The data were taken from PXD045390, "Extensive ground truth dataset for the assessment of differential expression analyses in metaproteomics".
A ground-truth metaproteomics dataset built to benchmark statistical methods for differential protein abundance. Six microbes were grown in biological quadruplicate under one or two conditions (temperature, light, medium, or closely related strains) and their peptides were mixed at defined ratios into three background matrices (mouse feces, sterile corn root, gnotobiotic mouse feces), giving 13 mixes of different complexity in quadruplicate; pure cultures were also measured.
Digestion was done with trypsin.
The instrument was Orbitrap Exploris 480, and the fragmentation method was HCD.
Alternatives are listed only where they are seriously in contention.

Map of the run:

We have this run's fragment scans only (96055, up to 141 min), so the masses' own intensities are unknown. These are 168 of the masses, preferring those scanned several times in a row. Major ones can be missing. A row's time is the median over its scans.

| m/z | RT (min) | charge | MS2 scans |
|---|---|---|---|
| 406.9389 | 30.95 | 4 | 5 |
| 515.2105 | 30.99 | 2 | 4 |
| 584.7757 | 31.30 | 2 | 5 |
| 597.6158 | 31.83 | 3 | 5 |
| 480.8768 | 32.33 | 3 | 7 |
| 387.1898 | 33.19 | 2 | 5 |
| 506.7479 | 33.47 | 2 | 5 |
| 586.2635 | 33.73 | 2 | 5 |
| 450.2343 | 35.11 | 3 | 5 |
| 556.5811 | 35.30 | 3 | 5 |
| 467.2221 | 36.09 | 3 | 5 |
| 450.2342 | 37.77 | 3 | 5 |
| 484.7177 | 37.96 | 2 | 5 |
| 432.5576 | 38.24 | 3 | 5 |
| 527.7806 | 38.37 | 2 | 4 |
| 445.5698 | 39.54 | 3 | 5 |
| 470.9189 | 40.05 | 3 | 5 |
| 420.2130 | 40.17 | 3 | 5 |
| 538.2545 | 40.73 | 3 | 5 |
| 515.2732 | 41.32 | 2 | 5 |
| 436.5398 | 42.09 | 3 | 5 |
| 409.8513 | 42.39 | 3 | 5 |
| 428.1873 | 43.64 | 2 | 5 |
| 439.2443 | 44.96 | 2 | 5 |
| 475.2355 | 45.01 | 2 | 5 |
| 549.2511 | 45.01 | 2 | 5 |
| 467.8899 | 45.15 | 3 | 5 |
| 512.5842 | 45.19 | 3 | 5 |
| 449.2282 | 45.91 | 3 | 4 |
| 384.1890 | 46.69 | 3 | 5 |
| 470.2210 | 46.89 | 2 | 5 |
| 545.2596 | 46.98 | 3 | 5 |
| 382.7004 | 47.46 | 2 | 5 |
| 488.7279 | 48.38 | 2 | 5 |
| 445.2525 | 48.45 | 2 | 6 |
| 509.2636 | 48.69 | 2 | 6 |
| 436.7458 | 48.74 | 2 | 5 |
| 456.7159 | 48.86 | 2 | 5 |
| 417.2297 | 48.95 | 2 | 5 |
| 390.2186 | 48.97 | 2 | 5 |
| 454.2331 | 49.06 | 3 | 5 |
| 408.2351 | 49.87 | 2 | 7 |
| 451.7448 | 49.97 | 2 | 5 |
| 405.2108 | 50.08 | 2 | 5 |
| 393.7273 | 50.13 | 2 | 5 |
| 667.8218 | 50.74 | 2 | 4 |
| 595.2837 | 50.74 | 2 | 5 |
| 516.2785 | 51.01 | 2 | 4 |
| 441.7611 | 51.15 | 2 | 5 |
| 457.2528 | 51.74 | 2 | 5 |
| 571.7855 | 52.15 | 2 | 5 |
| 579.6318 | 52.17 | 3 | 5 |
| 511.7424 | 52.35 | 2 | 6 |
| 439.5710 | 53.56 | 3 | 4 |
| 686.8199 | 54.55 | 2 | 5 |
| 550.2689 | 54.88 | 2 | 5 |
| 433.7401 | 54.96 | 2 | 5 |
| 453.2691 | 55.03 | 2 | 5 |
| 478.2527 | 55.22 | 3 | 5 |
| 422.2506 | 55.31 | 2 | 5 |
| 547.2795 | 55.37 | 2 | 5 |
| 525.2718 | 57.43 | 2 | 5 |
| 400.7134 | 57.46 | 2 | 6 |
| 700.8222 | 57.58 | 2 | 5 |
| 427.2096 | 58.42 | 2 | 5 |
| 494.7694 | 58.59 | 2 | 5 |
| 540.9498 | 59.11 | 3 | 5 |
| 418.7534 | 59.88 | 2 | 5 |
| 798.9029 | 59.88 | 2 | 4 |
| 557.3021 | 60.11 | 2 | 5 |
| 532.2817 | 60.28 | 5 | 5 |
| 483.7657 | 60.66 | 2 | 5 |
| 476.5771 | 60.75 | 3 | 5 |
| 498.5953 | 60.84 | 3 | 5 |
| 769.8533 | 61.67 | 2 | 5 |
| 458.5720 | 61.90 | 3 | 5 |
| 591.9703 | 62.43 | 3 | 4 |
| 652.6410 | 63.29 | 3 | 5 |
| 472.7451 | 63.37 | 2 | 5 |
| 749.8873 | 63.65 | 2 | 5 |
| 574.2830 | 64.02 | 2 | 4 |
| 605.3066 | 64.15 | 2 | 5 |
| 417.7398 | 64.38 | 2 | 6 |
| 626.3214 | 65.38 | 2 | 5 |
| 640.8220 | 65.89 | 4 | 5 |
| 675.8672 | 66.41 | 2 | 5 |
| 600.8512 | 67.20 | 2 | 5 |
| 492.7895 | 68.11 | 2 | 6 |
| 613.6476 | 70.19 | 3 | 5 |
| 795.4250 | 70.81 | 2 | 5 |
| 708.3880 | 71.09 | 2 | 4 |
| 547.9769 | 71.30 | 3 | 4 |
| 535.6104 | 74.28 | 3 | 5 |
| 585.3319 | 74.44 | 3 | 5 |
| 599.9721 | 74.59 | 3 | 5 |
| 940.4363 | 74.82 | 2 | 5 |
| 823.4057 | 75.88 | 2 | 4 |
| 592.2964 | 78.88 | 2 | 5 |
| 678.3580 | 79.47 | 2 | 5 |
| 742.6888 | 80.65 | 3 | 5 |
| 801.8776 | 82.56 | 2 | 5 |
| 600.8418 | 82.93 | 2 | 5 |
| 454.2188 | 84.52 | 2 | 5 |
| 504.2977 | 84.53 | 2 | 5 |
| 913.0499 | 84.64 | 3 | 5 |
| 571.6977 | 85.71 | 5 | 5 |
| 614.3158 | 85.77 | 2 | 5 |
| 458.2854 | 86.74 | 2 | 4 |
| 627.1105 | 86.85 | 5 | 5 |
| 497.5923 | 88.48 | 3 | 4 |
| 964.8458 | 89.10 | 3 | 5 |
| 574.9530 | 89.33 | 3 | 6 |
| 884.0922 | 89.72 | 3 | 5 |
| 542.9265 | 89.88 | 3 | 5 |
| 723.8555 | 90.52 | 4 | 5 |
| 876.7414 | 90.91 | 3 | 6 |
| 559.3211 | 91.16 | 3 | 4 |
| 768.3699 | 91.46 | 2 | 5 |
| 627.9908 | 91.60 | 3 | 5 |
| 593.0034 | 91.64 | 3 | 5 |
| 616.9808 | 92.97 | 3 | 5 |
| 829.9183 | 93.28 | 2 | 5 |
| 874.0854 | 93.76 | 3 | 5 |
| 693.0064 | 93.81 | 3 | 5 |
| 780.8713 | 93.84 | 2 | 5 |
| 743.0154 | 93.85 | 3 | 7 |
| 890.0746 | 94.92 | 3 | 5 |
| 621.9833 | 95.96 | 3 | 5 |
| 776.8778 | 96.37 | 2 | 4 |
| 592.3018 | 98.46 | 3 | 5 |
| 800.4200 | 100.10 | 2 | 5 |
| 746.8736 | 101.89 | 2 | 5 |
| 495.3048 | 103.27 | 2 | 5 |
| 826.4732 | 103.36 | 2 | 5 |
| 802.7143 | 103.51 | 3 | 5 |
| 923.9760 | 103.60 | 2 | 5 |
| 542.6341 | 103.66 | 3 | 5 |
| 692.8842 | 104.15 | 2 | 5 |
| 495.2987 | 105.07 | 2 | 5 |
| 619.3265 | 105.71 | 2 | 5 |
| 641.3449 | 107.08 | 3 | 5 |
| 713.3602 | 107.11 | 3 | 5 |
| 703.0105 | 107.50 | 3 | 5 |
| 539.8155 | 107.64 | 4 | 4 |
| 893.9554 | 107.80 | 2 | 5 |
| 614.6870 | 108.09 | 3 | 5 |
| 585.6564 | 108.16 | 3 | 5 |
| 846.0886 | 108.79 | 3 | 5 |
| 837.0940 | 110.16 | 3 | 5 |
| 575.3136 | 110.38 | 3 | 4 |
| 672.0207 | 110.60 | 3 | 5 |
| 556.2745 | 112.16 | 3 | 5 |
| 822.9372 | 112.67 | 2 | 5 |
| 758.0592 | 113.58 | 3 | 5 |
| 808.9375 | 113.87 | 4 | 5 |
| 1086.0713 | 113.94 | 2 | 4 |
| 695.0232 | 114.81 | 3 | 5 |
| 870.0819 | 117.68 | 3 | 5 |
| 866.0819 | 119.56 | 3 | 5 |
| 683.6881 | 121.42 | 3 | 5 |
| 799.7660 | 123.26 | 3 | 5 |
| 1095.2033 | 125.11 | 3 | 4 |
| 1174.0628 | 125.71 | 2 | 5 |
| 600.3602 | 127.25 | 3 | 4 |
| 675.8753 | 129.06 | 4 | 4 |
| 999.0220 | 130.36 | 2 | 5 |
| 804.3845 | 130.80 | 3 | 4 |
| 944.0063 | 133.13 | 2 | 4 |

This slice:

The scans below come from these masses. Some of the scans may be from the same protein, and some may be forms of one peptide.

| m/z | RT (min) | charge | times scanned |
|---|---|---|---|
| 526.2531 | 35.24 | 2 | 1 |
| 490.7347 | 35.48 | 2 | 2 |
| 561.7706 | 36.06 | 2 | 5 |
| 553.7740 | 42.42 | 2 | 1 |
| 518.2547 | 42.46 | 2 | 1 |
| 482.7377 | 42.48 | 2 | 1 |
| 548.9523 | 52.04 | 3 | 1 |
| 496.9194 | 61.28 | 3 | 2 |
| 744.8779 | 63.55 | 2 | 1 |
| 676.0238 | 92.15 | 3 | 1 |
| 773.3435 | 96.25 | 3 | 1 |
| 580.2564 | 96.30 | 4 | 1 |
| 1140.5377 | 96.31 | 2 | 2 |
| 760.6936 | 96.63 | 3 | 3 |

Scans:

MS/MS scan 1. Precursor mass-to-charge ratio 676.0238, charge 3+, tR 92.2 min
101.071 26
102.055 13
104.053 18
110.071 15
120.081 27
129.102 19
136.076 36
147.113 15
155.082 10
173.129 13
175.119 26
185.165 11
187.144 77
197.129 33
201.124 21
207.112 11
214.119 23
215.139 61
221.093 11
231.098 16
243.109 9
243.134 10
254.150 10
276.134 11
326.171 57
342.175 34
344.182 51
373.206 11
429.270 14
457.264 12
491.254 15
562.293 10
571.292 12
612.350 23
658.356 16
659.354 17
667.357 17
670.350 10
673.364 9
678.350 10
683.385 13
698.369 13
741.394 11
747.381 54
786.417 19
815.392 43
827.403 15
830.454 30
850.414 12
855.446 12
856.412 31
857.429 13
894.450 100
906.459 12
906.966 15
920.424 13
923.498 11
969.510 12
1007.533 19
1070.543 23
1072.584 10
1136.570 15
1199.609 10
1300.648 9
Top candidate: VNQIGTLTETLDAVN[+0.9840]TAHK
Match confidence: high, 90%
Also possible: none found
Annotation: y1+ = 147.113 | y5+ = 571.292 | y6+ = 670.350 | y7+ = 741.394 | y8+ = 856.412 | y9+ = 969.510 | y10+ = 1070.543 | y11+ = 1199.609 | y12+ = 1300.648 | y16+++ = 562.293 | y17++ = 906.966 | b2+ = 214.119 | b3+ = 342.175 | y1-H2O+ = 129.102 | y13-H2O++ = 698.369 | immonium Q = 101.071 | immonium E = 102.055 | immonium H = 110.071

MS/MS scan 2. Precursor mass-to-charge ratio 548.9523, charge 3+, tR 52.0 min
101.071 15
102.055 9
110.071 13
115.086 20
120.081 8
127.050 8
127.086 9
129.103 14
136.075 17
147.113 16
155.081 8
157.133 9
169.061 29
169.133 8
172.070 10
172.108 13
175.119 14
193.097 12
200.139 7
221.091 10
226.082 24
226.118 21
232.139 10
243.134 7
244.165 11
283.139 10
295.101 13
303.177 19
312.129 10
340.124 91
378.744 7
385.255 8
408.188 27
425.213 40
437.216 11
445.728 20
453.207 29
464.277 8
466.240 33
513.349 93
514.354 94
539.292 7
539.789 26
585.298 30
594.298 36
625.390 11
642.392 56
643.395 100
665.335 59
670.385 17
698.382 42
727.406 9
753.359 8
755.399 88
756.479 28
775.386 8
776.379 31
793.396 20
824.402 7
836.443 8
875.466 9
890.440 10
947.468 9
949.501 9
Top candidate: RIEEGLGPQAQYAGR
Match confidence: very high, 99%
Also possible: none found
Annotation: y1+ = 175.119 | y2+ = 232.139 | y3+ = 303.177 | y4+ = 466.240 | y5+ = 594.298 | y6+ = 665.335 | y7+ = 793.396 | y8+ = 890.440 | y8++ = 445.728 | y9+ = 947.468 | b5+ = 585.298 | b6+ = 698.382 | b7+ = 755.399 | y8-NH3++ = 437.216 | b2-NH3++ = 127.086 | a6+ = 670.385 | a7+ = 727.406 | internal GPQ = 283.139 | internal PQAQ = 425.213 | immonium Q = 101.071 | immonium E = 102.055 | immonium Y = 136.075

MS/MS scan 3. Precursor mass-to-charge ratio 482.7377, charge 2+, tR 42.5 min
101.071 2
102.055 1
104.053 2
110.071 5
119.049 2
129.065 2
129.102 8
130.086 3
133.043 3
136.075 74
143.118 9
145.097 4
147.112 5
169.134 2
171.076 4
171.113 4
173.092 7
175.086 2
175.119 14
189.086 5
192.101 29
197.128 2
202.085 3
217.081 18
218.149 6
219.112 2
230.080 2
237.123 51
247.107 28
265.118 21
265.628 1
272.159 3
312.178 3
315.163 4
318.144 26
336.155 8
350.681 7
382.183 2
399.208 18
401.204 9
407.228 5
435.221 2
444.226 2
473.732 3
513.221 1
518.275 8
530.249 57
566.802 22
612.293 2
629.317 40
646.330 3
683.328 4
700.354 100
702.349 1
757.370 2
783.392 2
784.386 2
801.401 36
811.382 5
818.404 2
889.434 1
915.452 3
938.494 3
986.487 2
Top candidate: YTAVMSHR
Match confidence: very high, 99%
Also possible: none found
Annotation: y1+ = 175.119 | y2+ = 312.178 | y3+ = 399.208 | y4+ = 530.249 | y4++ = 265.628 | y5+ = 629.317 | y5++ = 315.163 | y6+ = 700.354 | y6++ = 350.681 | y7+ = 801.401 | y7++ = 401.204 | b2+ = 265.118 | b3+ = 336.155 | b4+ = 435.221 | y3-NH3+ = 382.183 | y4-NH3+ = 513.221 | y5-NH3+ = 612.293 | y6-NH3+ = 683.328 | y7-H2O+ = 783.392 | b2-H2O+ = 247.107 | b3-H2O+ = 318.144 | a2+ = 237.123 | a4+ = 407.228 | p-H2O++ = 473.732 | internal AV-CO = 143.118 | internal TA-CO = 145.097 | internal AV = 171.113 | internal TA = 173.092 | internal TAV = 272.159 | immonium M = 104.053 | immonium H = 110.071 | immonium Y = 136.075

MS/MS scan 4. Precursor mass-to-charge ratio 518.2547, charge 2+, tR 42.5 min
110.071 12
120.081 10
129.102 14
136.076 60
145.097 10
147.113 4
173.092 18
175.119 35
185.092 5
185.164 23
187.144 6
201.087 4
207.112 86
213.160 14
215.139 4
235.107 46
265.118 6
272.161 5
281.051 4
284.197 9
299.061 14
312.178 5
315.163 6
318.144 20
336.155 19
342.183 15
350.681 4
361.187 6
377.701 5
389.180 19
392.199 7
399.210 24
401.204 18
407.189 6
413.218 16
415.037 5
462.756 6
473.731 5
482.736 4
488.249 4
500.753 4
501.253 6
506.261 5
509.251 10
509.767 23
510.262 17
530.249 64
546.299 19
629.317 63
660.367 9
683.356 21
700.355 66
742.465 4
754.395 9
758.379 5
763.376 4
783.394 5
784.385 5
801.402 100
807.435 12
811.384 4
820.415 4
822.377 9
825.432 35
Relative to scan 3, this peptide measures about 71.03 Da heavier. Recurring here: that scan's y3+, y4+, y5+, y5++, y6+, y6++, y7+ and y7++. Shifted by that mass: scan 3's b2+ to 336.155 (b3+ here), b3+ to 407.189 (b4+ here), b4+ to 506.261 (b5+ here).
Top candidate: AYTAVMSHR
Match confidence: very high, 99%
Also possible: none found
Annotation: y1+ = 175.119 | y2+ = 312.178 | y3+ = 399.210 | y4+ = 530.249 | y5+ = 629.317 | y5++ = 315.163 | y6+ = 700.355 | y6++ = 350.681 | y7+ = 801.402 | y7++ = 401.204 | y8++ = 482.736 | b2+ = 235.107 | b3+ = 336.155 | b4+ = 407.189 | b5+ = 506.261 | y7-H2O+ = 783.394 | y7-H2O++ = 392.199 | y8-H2O++ = 473.731 | b3-H2O+ = 318.144 | b4-H2O+ = 389.180 | b5-H2O+ = 488.249 | a2+ = 207.112 | p-H2O++ = 509.251 | internal TA-CO = 145.097 | internal TA = 173.092 | internal YT = 265.118 | internal TAV = 272.161 | immonium H = 110.071 | immonium Y = 136.076

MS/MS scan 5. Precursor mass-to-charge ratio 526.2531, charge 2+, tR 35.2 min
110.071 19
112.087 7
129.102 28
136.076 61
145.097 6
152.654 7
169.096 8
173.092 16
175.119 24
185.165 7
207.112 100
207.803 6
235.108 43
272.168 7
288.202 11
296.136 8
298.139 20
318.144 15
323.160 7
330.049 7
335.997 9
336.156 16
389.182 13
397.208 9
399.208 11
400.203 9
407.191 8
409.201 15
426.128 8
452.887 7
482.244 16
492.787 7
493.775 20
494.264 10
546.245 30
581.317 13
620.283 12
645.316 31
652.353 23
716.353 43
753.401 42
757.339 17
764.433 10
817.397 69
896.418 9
Compared with scan 4, the neutral mass is about 16.00 Da heavier. Shared peaks include scan 4's b2+, b3+, b4+, y1+ and y3+. Moved by the same mass, divided by the ion's charge: scan 4's y4+ to 546.245, y5+ to 645.316, y5++ to 323.160, y6+ to 716.353, y7+ to 817.397.
Top candidate: AYTAVM[+15.9949]SHR
Match confidence: very high, 99%
Also possible: none found
Annotation: y1+ = 175.119 | y3+ = 399.208 | y4+ = 546.245 | y5+ = 645.316 | y5++ = 323.160 | y6+ = 716.353 | y7+ = 817.397 | y7++ = 409.201 | b2+ = 235.108 | b3+ = 336.156 | b4+ = 407.191 | y4-CH4SO+ = 482.244 | y5-CH4SO+ = 581.317 | y6-CH4SO+ = 652.353 | y7-CH4SO+ = 753.401 | b3-H2O+ = 318.144 | b4-H2O+ = 389.182 | a2+ = 207.112 | internal TA-CO = 145.097 | internal TA = 173.092 | immonium H = 110.071 | immonium R-NH3 = 112.087 | immonium Y = 136.076

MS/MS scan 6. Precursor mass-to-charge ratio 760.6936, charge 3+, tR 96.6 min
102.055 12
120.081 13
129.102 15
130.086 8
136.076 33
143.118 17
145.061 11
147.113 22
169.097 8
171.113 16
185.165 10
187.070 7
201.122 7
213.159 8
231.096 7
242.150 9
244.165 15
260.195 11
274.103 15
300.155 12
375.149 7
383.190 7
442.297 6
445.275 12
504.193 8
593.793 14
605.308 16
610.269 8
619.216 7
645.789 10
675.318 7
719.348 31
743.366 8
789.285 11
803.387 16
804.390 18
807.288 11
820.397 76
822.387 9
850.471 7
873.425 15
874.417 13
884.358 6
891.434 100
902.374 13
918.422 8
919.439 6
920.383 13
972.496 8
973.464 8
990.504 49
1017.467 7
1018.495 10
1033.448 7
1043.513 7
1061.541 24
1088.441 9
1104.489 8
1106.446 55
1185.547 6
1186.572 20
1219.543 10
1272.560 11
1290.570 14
Top candidate: SGETEDSTIADLAVATNC[+57.0215]GQIK
Match confidence: very high, 99%
Also possible: none found
Annotation: y1+ = 147.113 | y2+ = 260.195 | y4+ = 445.275 | y5+ = 605.308 | y6+ = 719.348 | y7+ = 820.397 | y8+ = 891.434 | y9+ = 990.504 | y10+ = 1061.541 | b2+ = 145.061 | b3+ = 274.103 | b4+ = 375.149 | b5+ = 504.193 | b6+ = 619.216 | b9+ = 920.383 | b11+ = 1106.446 | b12+ = 1219.543 | b13+ = 1290.570 | y1-H2O+ = 129.102 | y1-NH3+ = 130.086 | y8-H2O+ = 873.425 | y8-NH3+ = 874.417 | y9-H2O+ = 972.496 | b8-H2O+ = 789.285 | b9-H2O+ = 902.374 | b11-H2O+ = 1088.441 | b13-H2O+ = 1272.560 | internal AV-CO = 143.118 | internal AV = 171.113 | internal GE = 187.070 | internal ET = 231.096 | internal QI = 242.150 | internal IAD = 300.155 | immonium E = 102.055

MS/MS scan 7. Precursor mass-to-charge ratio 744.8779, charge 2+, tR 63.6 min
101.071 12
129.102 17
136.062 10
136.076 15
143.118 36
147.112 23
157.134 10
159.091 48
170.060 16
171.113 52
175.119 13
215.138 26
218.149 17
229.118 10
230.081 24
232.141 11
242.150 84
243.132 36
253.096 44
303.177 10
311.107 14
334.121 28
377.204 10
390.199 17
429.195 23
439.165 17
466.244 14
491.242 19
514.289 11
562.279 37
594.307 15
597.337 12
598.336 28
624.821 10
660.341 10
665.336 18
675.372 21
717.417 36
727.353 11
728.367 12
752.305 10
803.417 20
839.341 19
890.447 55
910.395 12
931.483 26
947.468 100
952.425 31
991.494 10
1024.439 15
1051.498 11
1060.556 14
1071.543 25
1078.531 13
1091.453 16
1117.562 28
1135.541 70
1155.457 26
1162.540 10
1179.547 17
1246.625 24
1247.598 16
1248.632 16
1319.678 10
Against scan 2, the neutral mass is about 156.09 Da lighter. Recurring here: scan 2's y1+, y2+, y3+, y4+, y5+, y6+, y8+ and y9+. Moved by the same mass: that scan's b5+ to 429.195 (b4+ here).
Top candidate: IEEGLGPQAQYAGR
Match confidence: very high, 99%
Also possible: none found
Annotation: y1+ = 175.119 | y2+ = 232.141 | y3+ = 303.177 | y4+ = 466.244 | y5+ = 594.307 | y6+ = 665.336 | y8+ = 890.447 | y9+ = 947.468 | y10+ = 1060.556 | y11+ = 1117.562 | y12+ = 1246.625 | b2+ = 243.132 | b4+ = 429.195 | a2+ = 215.138 | immonium Q = 101.071 | immonium Y = 136.076
Probable co-eluting peptide: AVALGM[+15.9949]QQIATGDAK, 2+, precursor 745.38. Ions: y1+ = 147.112 | b2+ = 171.113 | y2+ = 218.149 | b3+ = 242.150 | y4+ = 390.199 | y5+ = 491.242 | y6+ = 562.279 | y9+ = 931.483 | y11+ = 1135.541 | y12+ = 1248.632

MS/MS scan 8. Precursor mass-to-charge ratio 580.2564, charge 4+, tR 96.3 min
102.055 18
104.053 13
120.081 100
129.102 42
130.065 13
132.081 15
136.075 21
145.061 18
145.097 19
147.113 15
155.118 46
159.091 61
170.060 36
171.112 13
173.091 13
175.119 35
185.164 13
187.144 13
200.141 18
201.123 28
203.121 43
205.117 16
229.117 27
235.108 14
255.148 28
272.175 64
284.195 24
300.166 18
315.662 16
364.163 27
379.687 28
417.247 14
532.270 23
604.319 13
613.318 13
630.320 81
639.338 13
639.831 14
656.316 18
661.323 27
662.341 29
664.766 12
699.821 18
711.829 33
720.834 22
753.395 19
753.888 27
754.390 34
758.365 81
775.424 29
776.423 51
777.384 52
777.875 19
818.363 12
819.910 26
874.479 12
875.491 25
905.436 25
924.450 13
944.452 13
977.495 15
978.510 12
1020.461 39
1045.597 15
Top candidate: SGETEDSTIADLAVATNC[+57.0215]GQIK and a calcium ion in place of two protons (+37.947 Da), position not fixed by the fragments
Match confidence: very low, 25%
Also possible: none found
Annotation: y1+ = 147.113 | y13++ = 699.821 | b2+ = 145.061 | y1-H2O+ = 129.102 | immonium E = 102.055

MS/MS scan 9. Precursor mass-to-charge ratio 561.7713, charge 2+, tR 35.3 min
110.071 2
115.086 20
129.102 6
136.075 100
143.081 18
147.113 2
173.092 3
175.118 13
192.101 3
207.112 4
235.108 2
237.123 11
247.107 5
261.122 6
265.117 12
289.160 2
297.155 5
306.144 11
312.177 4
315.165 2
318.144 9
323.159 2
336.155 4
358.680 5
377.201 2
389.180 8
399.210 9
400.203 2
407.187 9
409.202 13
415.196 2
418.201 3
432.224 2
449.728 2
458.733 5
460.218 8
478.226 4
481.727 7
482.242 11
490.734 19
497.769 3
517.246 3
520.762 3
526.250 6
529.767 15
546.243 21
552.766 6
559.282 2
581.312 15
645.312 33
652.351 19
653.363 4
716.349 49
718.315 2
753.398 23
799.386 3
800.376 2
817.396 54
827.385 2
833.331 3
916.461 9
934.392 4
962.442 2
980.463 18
Compared with scan 5, the neutral mass is about 71.04 Da heavier. Recurring here: that scan's y1+, y3+, y4+, y5+, y5++, y6+, y7+ and y7++. Shifted by that mass: scan 5's b2+ to 306.144 (b3+ here), b3+ to 407.187 (b4+ here), b4+ to 478.226 (b5+ here).
Top candidate: AAYTAVM[+15.9949]SHR
Match confidence: very high, 99%
Also possible: none found
Annotation: y1+ = 175.118 | y2+ = 312.177 | y3+ = 399.210 | y4+ = 546.243 | y5+ = 645.312 | y5++ = 323.159 | y6+ = 716.349 | y6++ = 358.680 | y7+ = 817.396 | y7++ = 409.202 | y8+ = 980.463 | y8++ = 490.734 | y9++ = 526.250 | b2+ = 143.081 | b3+ = 306.144 | b4+ = 407.187 | b5+ = 478.226 | y4-CH4SO+ = 482.242 | y5-CH4SO+ = 581.312 | y6-CH4SO+ = 652.351 | y7-CH4SO+ = 753.398 | y7-H2O+ = 799.386 | y7-NH3+ = 800.376 | y7-CH4SO++ = 377.201 | y8-CH4SO+ = 916.461 | y8-H2O+ = 962.442 | y8-CH4SO++ = 458.733 | y8-H2O++ = 481.727 | y9-H2O++ = 517.246 | b4-H2O+ = 389.180 | b5-H2O+ = 460.218 | b6-H2O+ = 559.282 | a2+ = 115.086 | p-CH4SO++ = 529.767 | p-H2O++ = 552.766 | internal TA = 173.092 | internal AY-CO = 207.112 | internal AY = 235.108 | internal YT-CO = 237.123 | internal YT-H2O = 247.107 | internal YT = 265.117 | internal AYT-H2O = 318.144 | internal AYT = 336.155 | immonium H = 110.071 | immonium Y = 136.075

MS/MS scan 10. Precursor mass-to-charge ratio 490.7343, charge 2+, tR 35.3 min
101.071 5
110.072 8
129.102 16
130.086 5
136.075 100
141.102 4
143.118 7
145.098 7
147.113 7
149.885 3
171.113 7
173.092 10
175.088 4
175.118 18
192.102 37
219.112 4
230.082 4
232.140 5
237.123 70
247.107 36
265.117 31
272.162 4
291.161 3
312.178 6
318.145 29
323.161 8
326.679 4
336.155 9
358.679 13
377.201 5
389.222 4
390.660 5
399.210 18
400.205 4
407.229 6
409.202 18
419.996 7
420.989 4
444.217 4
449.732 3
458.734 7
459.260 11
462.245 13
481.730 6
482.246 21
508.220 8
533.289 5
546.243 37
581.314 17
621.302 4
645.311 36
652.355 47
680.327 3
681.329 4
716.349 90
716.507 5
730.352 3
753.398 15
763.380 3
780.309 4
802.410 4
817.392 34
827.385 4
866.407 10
Against scan 3, the neutral mass is about 15.99 Da heavier. The peaks in common include scan 3's b2+, b3+, y1+, y2+ and y3+. Shifted by that mass, divided by the ion's charge: scan 3's y4+ to 546.243, y5+ to 645.311, y5++ to 323.161, y6+ to 716.349, y6++ to 358.679.
Top candidate: YTAVM[+15.9949]SHR
Match confidence: very high, 99%
Also possible: none found
Annotation: y1+ = 175.118 | y2+ = 312.178 | y3+ = 399.210 | y4+ = 546.243 | y5+ = 645.311 | y5++ = 323.161 | y6+ = 716.349 | y6++ = 358.679 | y7+ = 817.392 | y7++ = 409.202 | b2+ = 265.117 | b3+ = 336.155 | y4-CH4SO+ = 482.246 | y5-CH4SO+ = 581.314 | y5-CH4SO++ = 291.161 | y6-CH4SO+ = 652.355 | y6-CH4SO++ = 326.679 | y7-CH4SO+ = 753.398 | y7-CH4SO++ = 377.201 | b2-H2O+ = 247.107 | b3-H2O+ = 318.145 | a2+ = 237.123 | p-CH4SO++ = 458.734 | p-H2O++ = 481.730 | internal AV-CO = 143.118 | internal TA-CO = 145.098 | internal AV = 171.113 | internal TA = 173.092 | internal TAV = 272.162 | immonium H = 110.072 | immonium Y = 136.075

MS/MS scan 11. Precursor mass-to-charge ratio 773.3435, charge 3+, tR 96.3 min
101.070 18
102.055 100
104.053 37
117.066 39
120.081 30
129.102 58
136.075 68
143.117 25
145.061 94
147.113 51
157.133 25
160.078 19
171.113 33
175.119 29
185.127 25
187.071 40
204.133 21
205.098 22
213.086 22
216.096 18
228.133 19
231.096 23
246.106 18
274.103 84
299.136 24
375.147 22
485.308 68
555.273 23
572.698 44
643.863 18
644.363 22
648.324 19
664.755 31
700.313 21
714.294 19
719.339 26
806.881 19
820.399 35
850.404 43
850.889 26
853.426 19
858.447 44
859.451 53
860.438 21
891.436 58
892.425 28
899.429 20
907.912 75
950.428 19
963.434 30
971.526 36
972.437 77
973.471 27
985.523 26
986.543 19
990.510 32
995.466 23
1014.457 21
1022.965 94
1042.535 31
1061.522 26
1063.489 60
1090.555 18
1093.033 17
Compared with scan 6, this peptide measures about 37.95 Da heavier. Recurring here: that scan's b3+, b4+, y1+, y6+, y7+, y8+, y9+ and y10+.
Top candidate: SGETEDSTIADLAVATNC[+57.0215]GQIK with a calcium ion in place of two protons (+37.947 Da) (unlocalised)
Match confidence: high, 90%
Also possible: none found
Annotation: y1+ = 147.113 | y6+ = 719.339 | y7+ = 820.399 | y8+ = 891.436 | y9+ = 990.510 | y10+ = 1061.522 | y15++ = 806.881 | y16++ = 850.404 | y17++ = 907.912 | y18++ = 972.437 | y19++ = 1022.965 | b2+ = 145.061 | b3+ = 274.103 | b4+ = 375.147 | y1-H2O+ = 129.102 | y9-NH3+ = 973.471 | y18-H2O++ = 963.434 | y19-NH3++ = 1014.457 | a2+ = 117.066 | a3+ = 246.106 | immonium Q = 101.070 | immonium E = 102.055

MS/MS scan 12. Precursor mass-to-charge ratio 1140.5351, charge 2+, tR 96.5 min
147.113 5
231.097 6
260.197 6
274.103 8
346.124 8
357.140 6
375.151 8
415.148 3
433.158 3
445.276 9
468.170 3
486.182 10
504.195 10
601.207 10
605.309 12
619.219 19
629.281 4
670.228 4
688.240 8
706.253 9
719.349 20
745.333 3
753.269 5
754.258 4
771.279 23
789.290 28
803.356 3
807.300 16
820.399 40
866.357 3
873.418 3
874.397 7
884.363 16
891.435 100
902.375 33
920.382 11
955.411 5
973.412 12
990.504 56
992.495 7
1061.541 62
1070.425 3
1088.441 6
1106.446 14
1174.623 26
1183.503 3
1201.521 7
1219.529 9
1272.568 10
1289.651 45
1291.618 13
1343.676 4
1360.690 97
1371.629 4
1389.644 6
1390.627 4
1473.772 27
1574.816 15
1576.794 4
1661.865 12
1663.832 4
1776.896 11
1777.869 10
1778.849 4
Same neutral mass as scan 6, in a different charge state and at about the same time. Shared peaks include scan 6's y2+, y4+, y5+, y6+, y7+, y8+, y9+ and y10+.
Top candidate: SGETEDSTIADLAVATNC[+57.0215]GQIK
Match confidence: very high, 99%
Also possible: none found
Annotation: y1+ = 147.113 | y2+ = 260.197 | y4+ = 445.276 | y5+ = 605.309 | y6+ = 719.349 | y7+ = 820.399 | y8+ = 891.435 | y9+ = 990.504 | y10+ = 1061.541 | y11+ = 1174.623 | y12+ = 1289.651 | y13+ = 1360.690 | y14+ = 1473.772 | y15+ = 1574.816 | y16+ = 1661.865 | b3+ = 274.103 | b4+ = 375.151 | b5+ = 504.195 | b6+ = 619.219 | b7+ = 706.253 | b8+ = 807.300 | b9+ = 920.382 | b11+ = 1106.446 | b12+ = 1219.529 | b14+ = 1389.644 | y8-H2O+ = 873.418 | b4-H2O+ = 357.140 | b5-H2O+ = 486.182 | b6-H2O+ = 601.207 | b7-H2O+ = 688.240 | b8-H2O+ = 789.290 | b9-H2O+ = 902.375 | b10-H2O+ = 973.412 | b11-H2O+ = 1088.441 | b12-H2O+ = 1201.521 | b13-H2O+ = 1272.568 | b14-H2O+ = 1371.629 | internal ET = 231.097 | internal TED = 346.124 | internal TEDS = 433.158

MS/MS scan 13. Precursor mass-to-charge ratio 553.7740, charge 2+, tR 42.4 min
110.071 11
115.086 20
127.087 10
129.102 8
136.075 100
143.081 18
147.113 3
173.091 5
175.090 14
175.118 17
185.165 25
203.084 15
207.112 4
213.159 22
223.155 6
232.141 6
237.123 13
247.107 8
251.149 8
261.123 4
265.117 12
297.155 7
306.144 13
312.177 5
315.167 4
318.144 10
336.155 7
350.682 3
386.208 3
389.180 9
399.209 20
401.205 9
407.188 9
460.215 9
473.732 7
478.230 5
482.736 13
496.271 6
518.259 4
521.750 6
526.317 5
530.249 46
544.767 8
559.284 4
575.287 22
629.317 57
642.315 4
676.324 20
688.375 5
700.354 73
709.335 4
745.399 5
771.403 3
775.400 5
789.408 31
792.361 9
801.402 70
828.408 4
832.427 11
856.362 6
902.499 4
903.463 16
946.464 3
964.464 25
Against scan 9, the neutral mass is about 15.99 Da lighter. The peaks in common include that scan's b2+, b3+, b4+, b5+, y1+, y2+ and y3+. Shifted by that mass, divided by the ion's charge: scan 9's y4+ to 530.249, y5+ to 629.317, y6+ to 700.354, y6++ to 350.682, y7+ to 801.402.
Top candidate: AAYTAVMSHR
Match confidence: very high, 99%
Also possible: none found
Annotation: y1+ = 175.118 | y2+ = 312.177 | y3+ = 399.209 | y4+ = 530.249 | y5+ = 629.317 | y6+ = 700.354 | y6++ = 350.682 | y7+ = 801.402 | y7++ = 401.205 | y8+ = 964.464 | y8++ = 482.736 | y9++ = 518.259 | b2+ = 143.081 | b3+ = 306.144 | b4+ = 407.188 | b5+ = 478.230 | y8-H2O++ = 473.732 | b4-H2O+ = 389.180 | b5-H2O+ = 460.215 | b6-H2O+ = 559.284 | a2+ = 115.086 | p-H2O++ = 544.767 | internal TA = 173.091 | internal YT-CO = 237.123 | internal YT-H2O = 247.107 | internal YT = 265.117 | internal AYT-H2O = 318.144 | internal AYT = 336.155 | immonium H = 110.071 | immonium Y = 136.075

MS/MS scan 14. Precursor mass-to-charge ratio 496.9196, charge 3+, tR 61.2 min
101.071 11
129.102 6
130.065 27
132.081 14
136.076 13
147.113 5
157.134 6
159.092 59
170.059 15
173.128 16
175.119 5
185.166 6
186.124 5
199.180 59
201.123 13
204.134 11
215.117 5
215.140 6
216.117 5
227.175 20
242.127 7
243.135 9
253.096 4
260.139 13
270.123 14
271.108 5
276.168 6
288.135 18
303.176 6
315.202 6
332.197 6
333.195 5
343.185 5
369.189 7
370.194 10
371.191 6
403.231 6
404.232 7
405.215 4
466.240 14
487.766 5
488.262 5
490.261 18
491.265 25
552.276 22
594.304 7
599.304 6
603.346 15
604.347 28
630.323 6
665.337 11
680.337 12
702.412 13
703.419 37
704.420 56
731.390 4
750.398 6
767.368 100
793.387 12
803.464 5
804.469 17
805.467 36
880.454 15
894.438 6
The same neutral mass as scan 7, at another charge, but 2 min earlier. Shared peaks include scan 7's b2+, y1+, y3+, y4+, y5+ and y6+.
Top candidate: IEEGLGPQAQYAGR
Match confidence: high, 90%
Also possible: none found
Annotation: y1+ = 175.119 | y3+ = 303.176 | y4+ = 466.240 | y5+ = 594.304 | y6+ = 665.337 | y7+ = 793.387 | b2+ = 243.135 | b6+ = 599.304 | y2-NH3+ = 215.117 | a2+ = 215.140 | immonium Q = 101.071 | immonium Y = 136.076

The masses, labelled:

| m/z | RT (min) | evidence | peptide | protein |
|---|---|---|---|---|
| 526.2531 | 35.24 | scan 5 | AYTAVM[+15.9949]SHR | eno |
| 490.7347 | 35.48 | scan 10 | YTAVM[+15.9949]SHR | eno |
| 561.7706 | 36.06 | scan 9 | AAYTAVM[+15.9949]SHR | eno |
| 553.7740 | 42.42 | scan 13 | AAYTAVMSHR | eno |
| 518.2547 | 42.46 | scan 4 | AYTAVMSHR | eno |
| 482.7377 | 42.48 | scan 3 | YTAVMSHR | eno |
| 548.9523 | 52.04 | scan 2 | RIEEGLGPQAQYAGR | eno |
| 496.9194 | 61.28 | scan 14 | IEEGLGPQAQYAGR | eno |
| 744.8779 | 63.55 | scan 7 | IEEGLGPQAQYAGR | eno |
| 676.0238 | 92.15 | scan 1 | VNQIGTLTETLDAVN[+0.9840]TAHK | eno |
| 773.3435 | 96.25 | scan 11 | SGETEDSTIADLAVATNC[+57.0215]GQIK, carrying a calcium ion in place of two protons (+37.947 Da) at an undetermined site | eno |
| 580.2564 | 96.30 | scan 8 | SGETEDSTIADLAVATNC[+57.0215]GQIK, carrying a calcium ion in place of two protons (+37.947 Da) at an undetermined site (only a guess) | eno, if the peptide is right |
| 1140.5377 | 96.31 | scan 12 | SGETEDSTIADLAVATNC[+57.0215]GQIK | eno |
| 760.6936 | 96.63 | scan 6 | SGETEDSTIADLAVATNC[+57.0215]GQIK | eno |

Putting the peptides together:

- Scans 1, 2, 3, 4, 5, 6, 7, 9, 10, 11, 12, 13 and 14: 7 peptides of Enolase (eno, Q1MH36, Rhizobium johnstonii). These scans cover residues 337-387 and 405-419 of its 424 residues. Scan 8 may belong here too.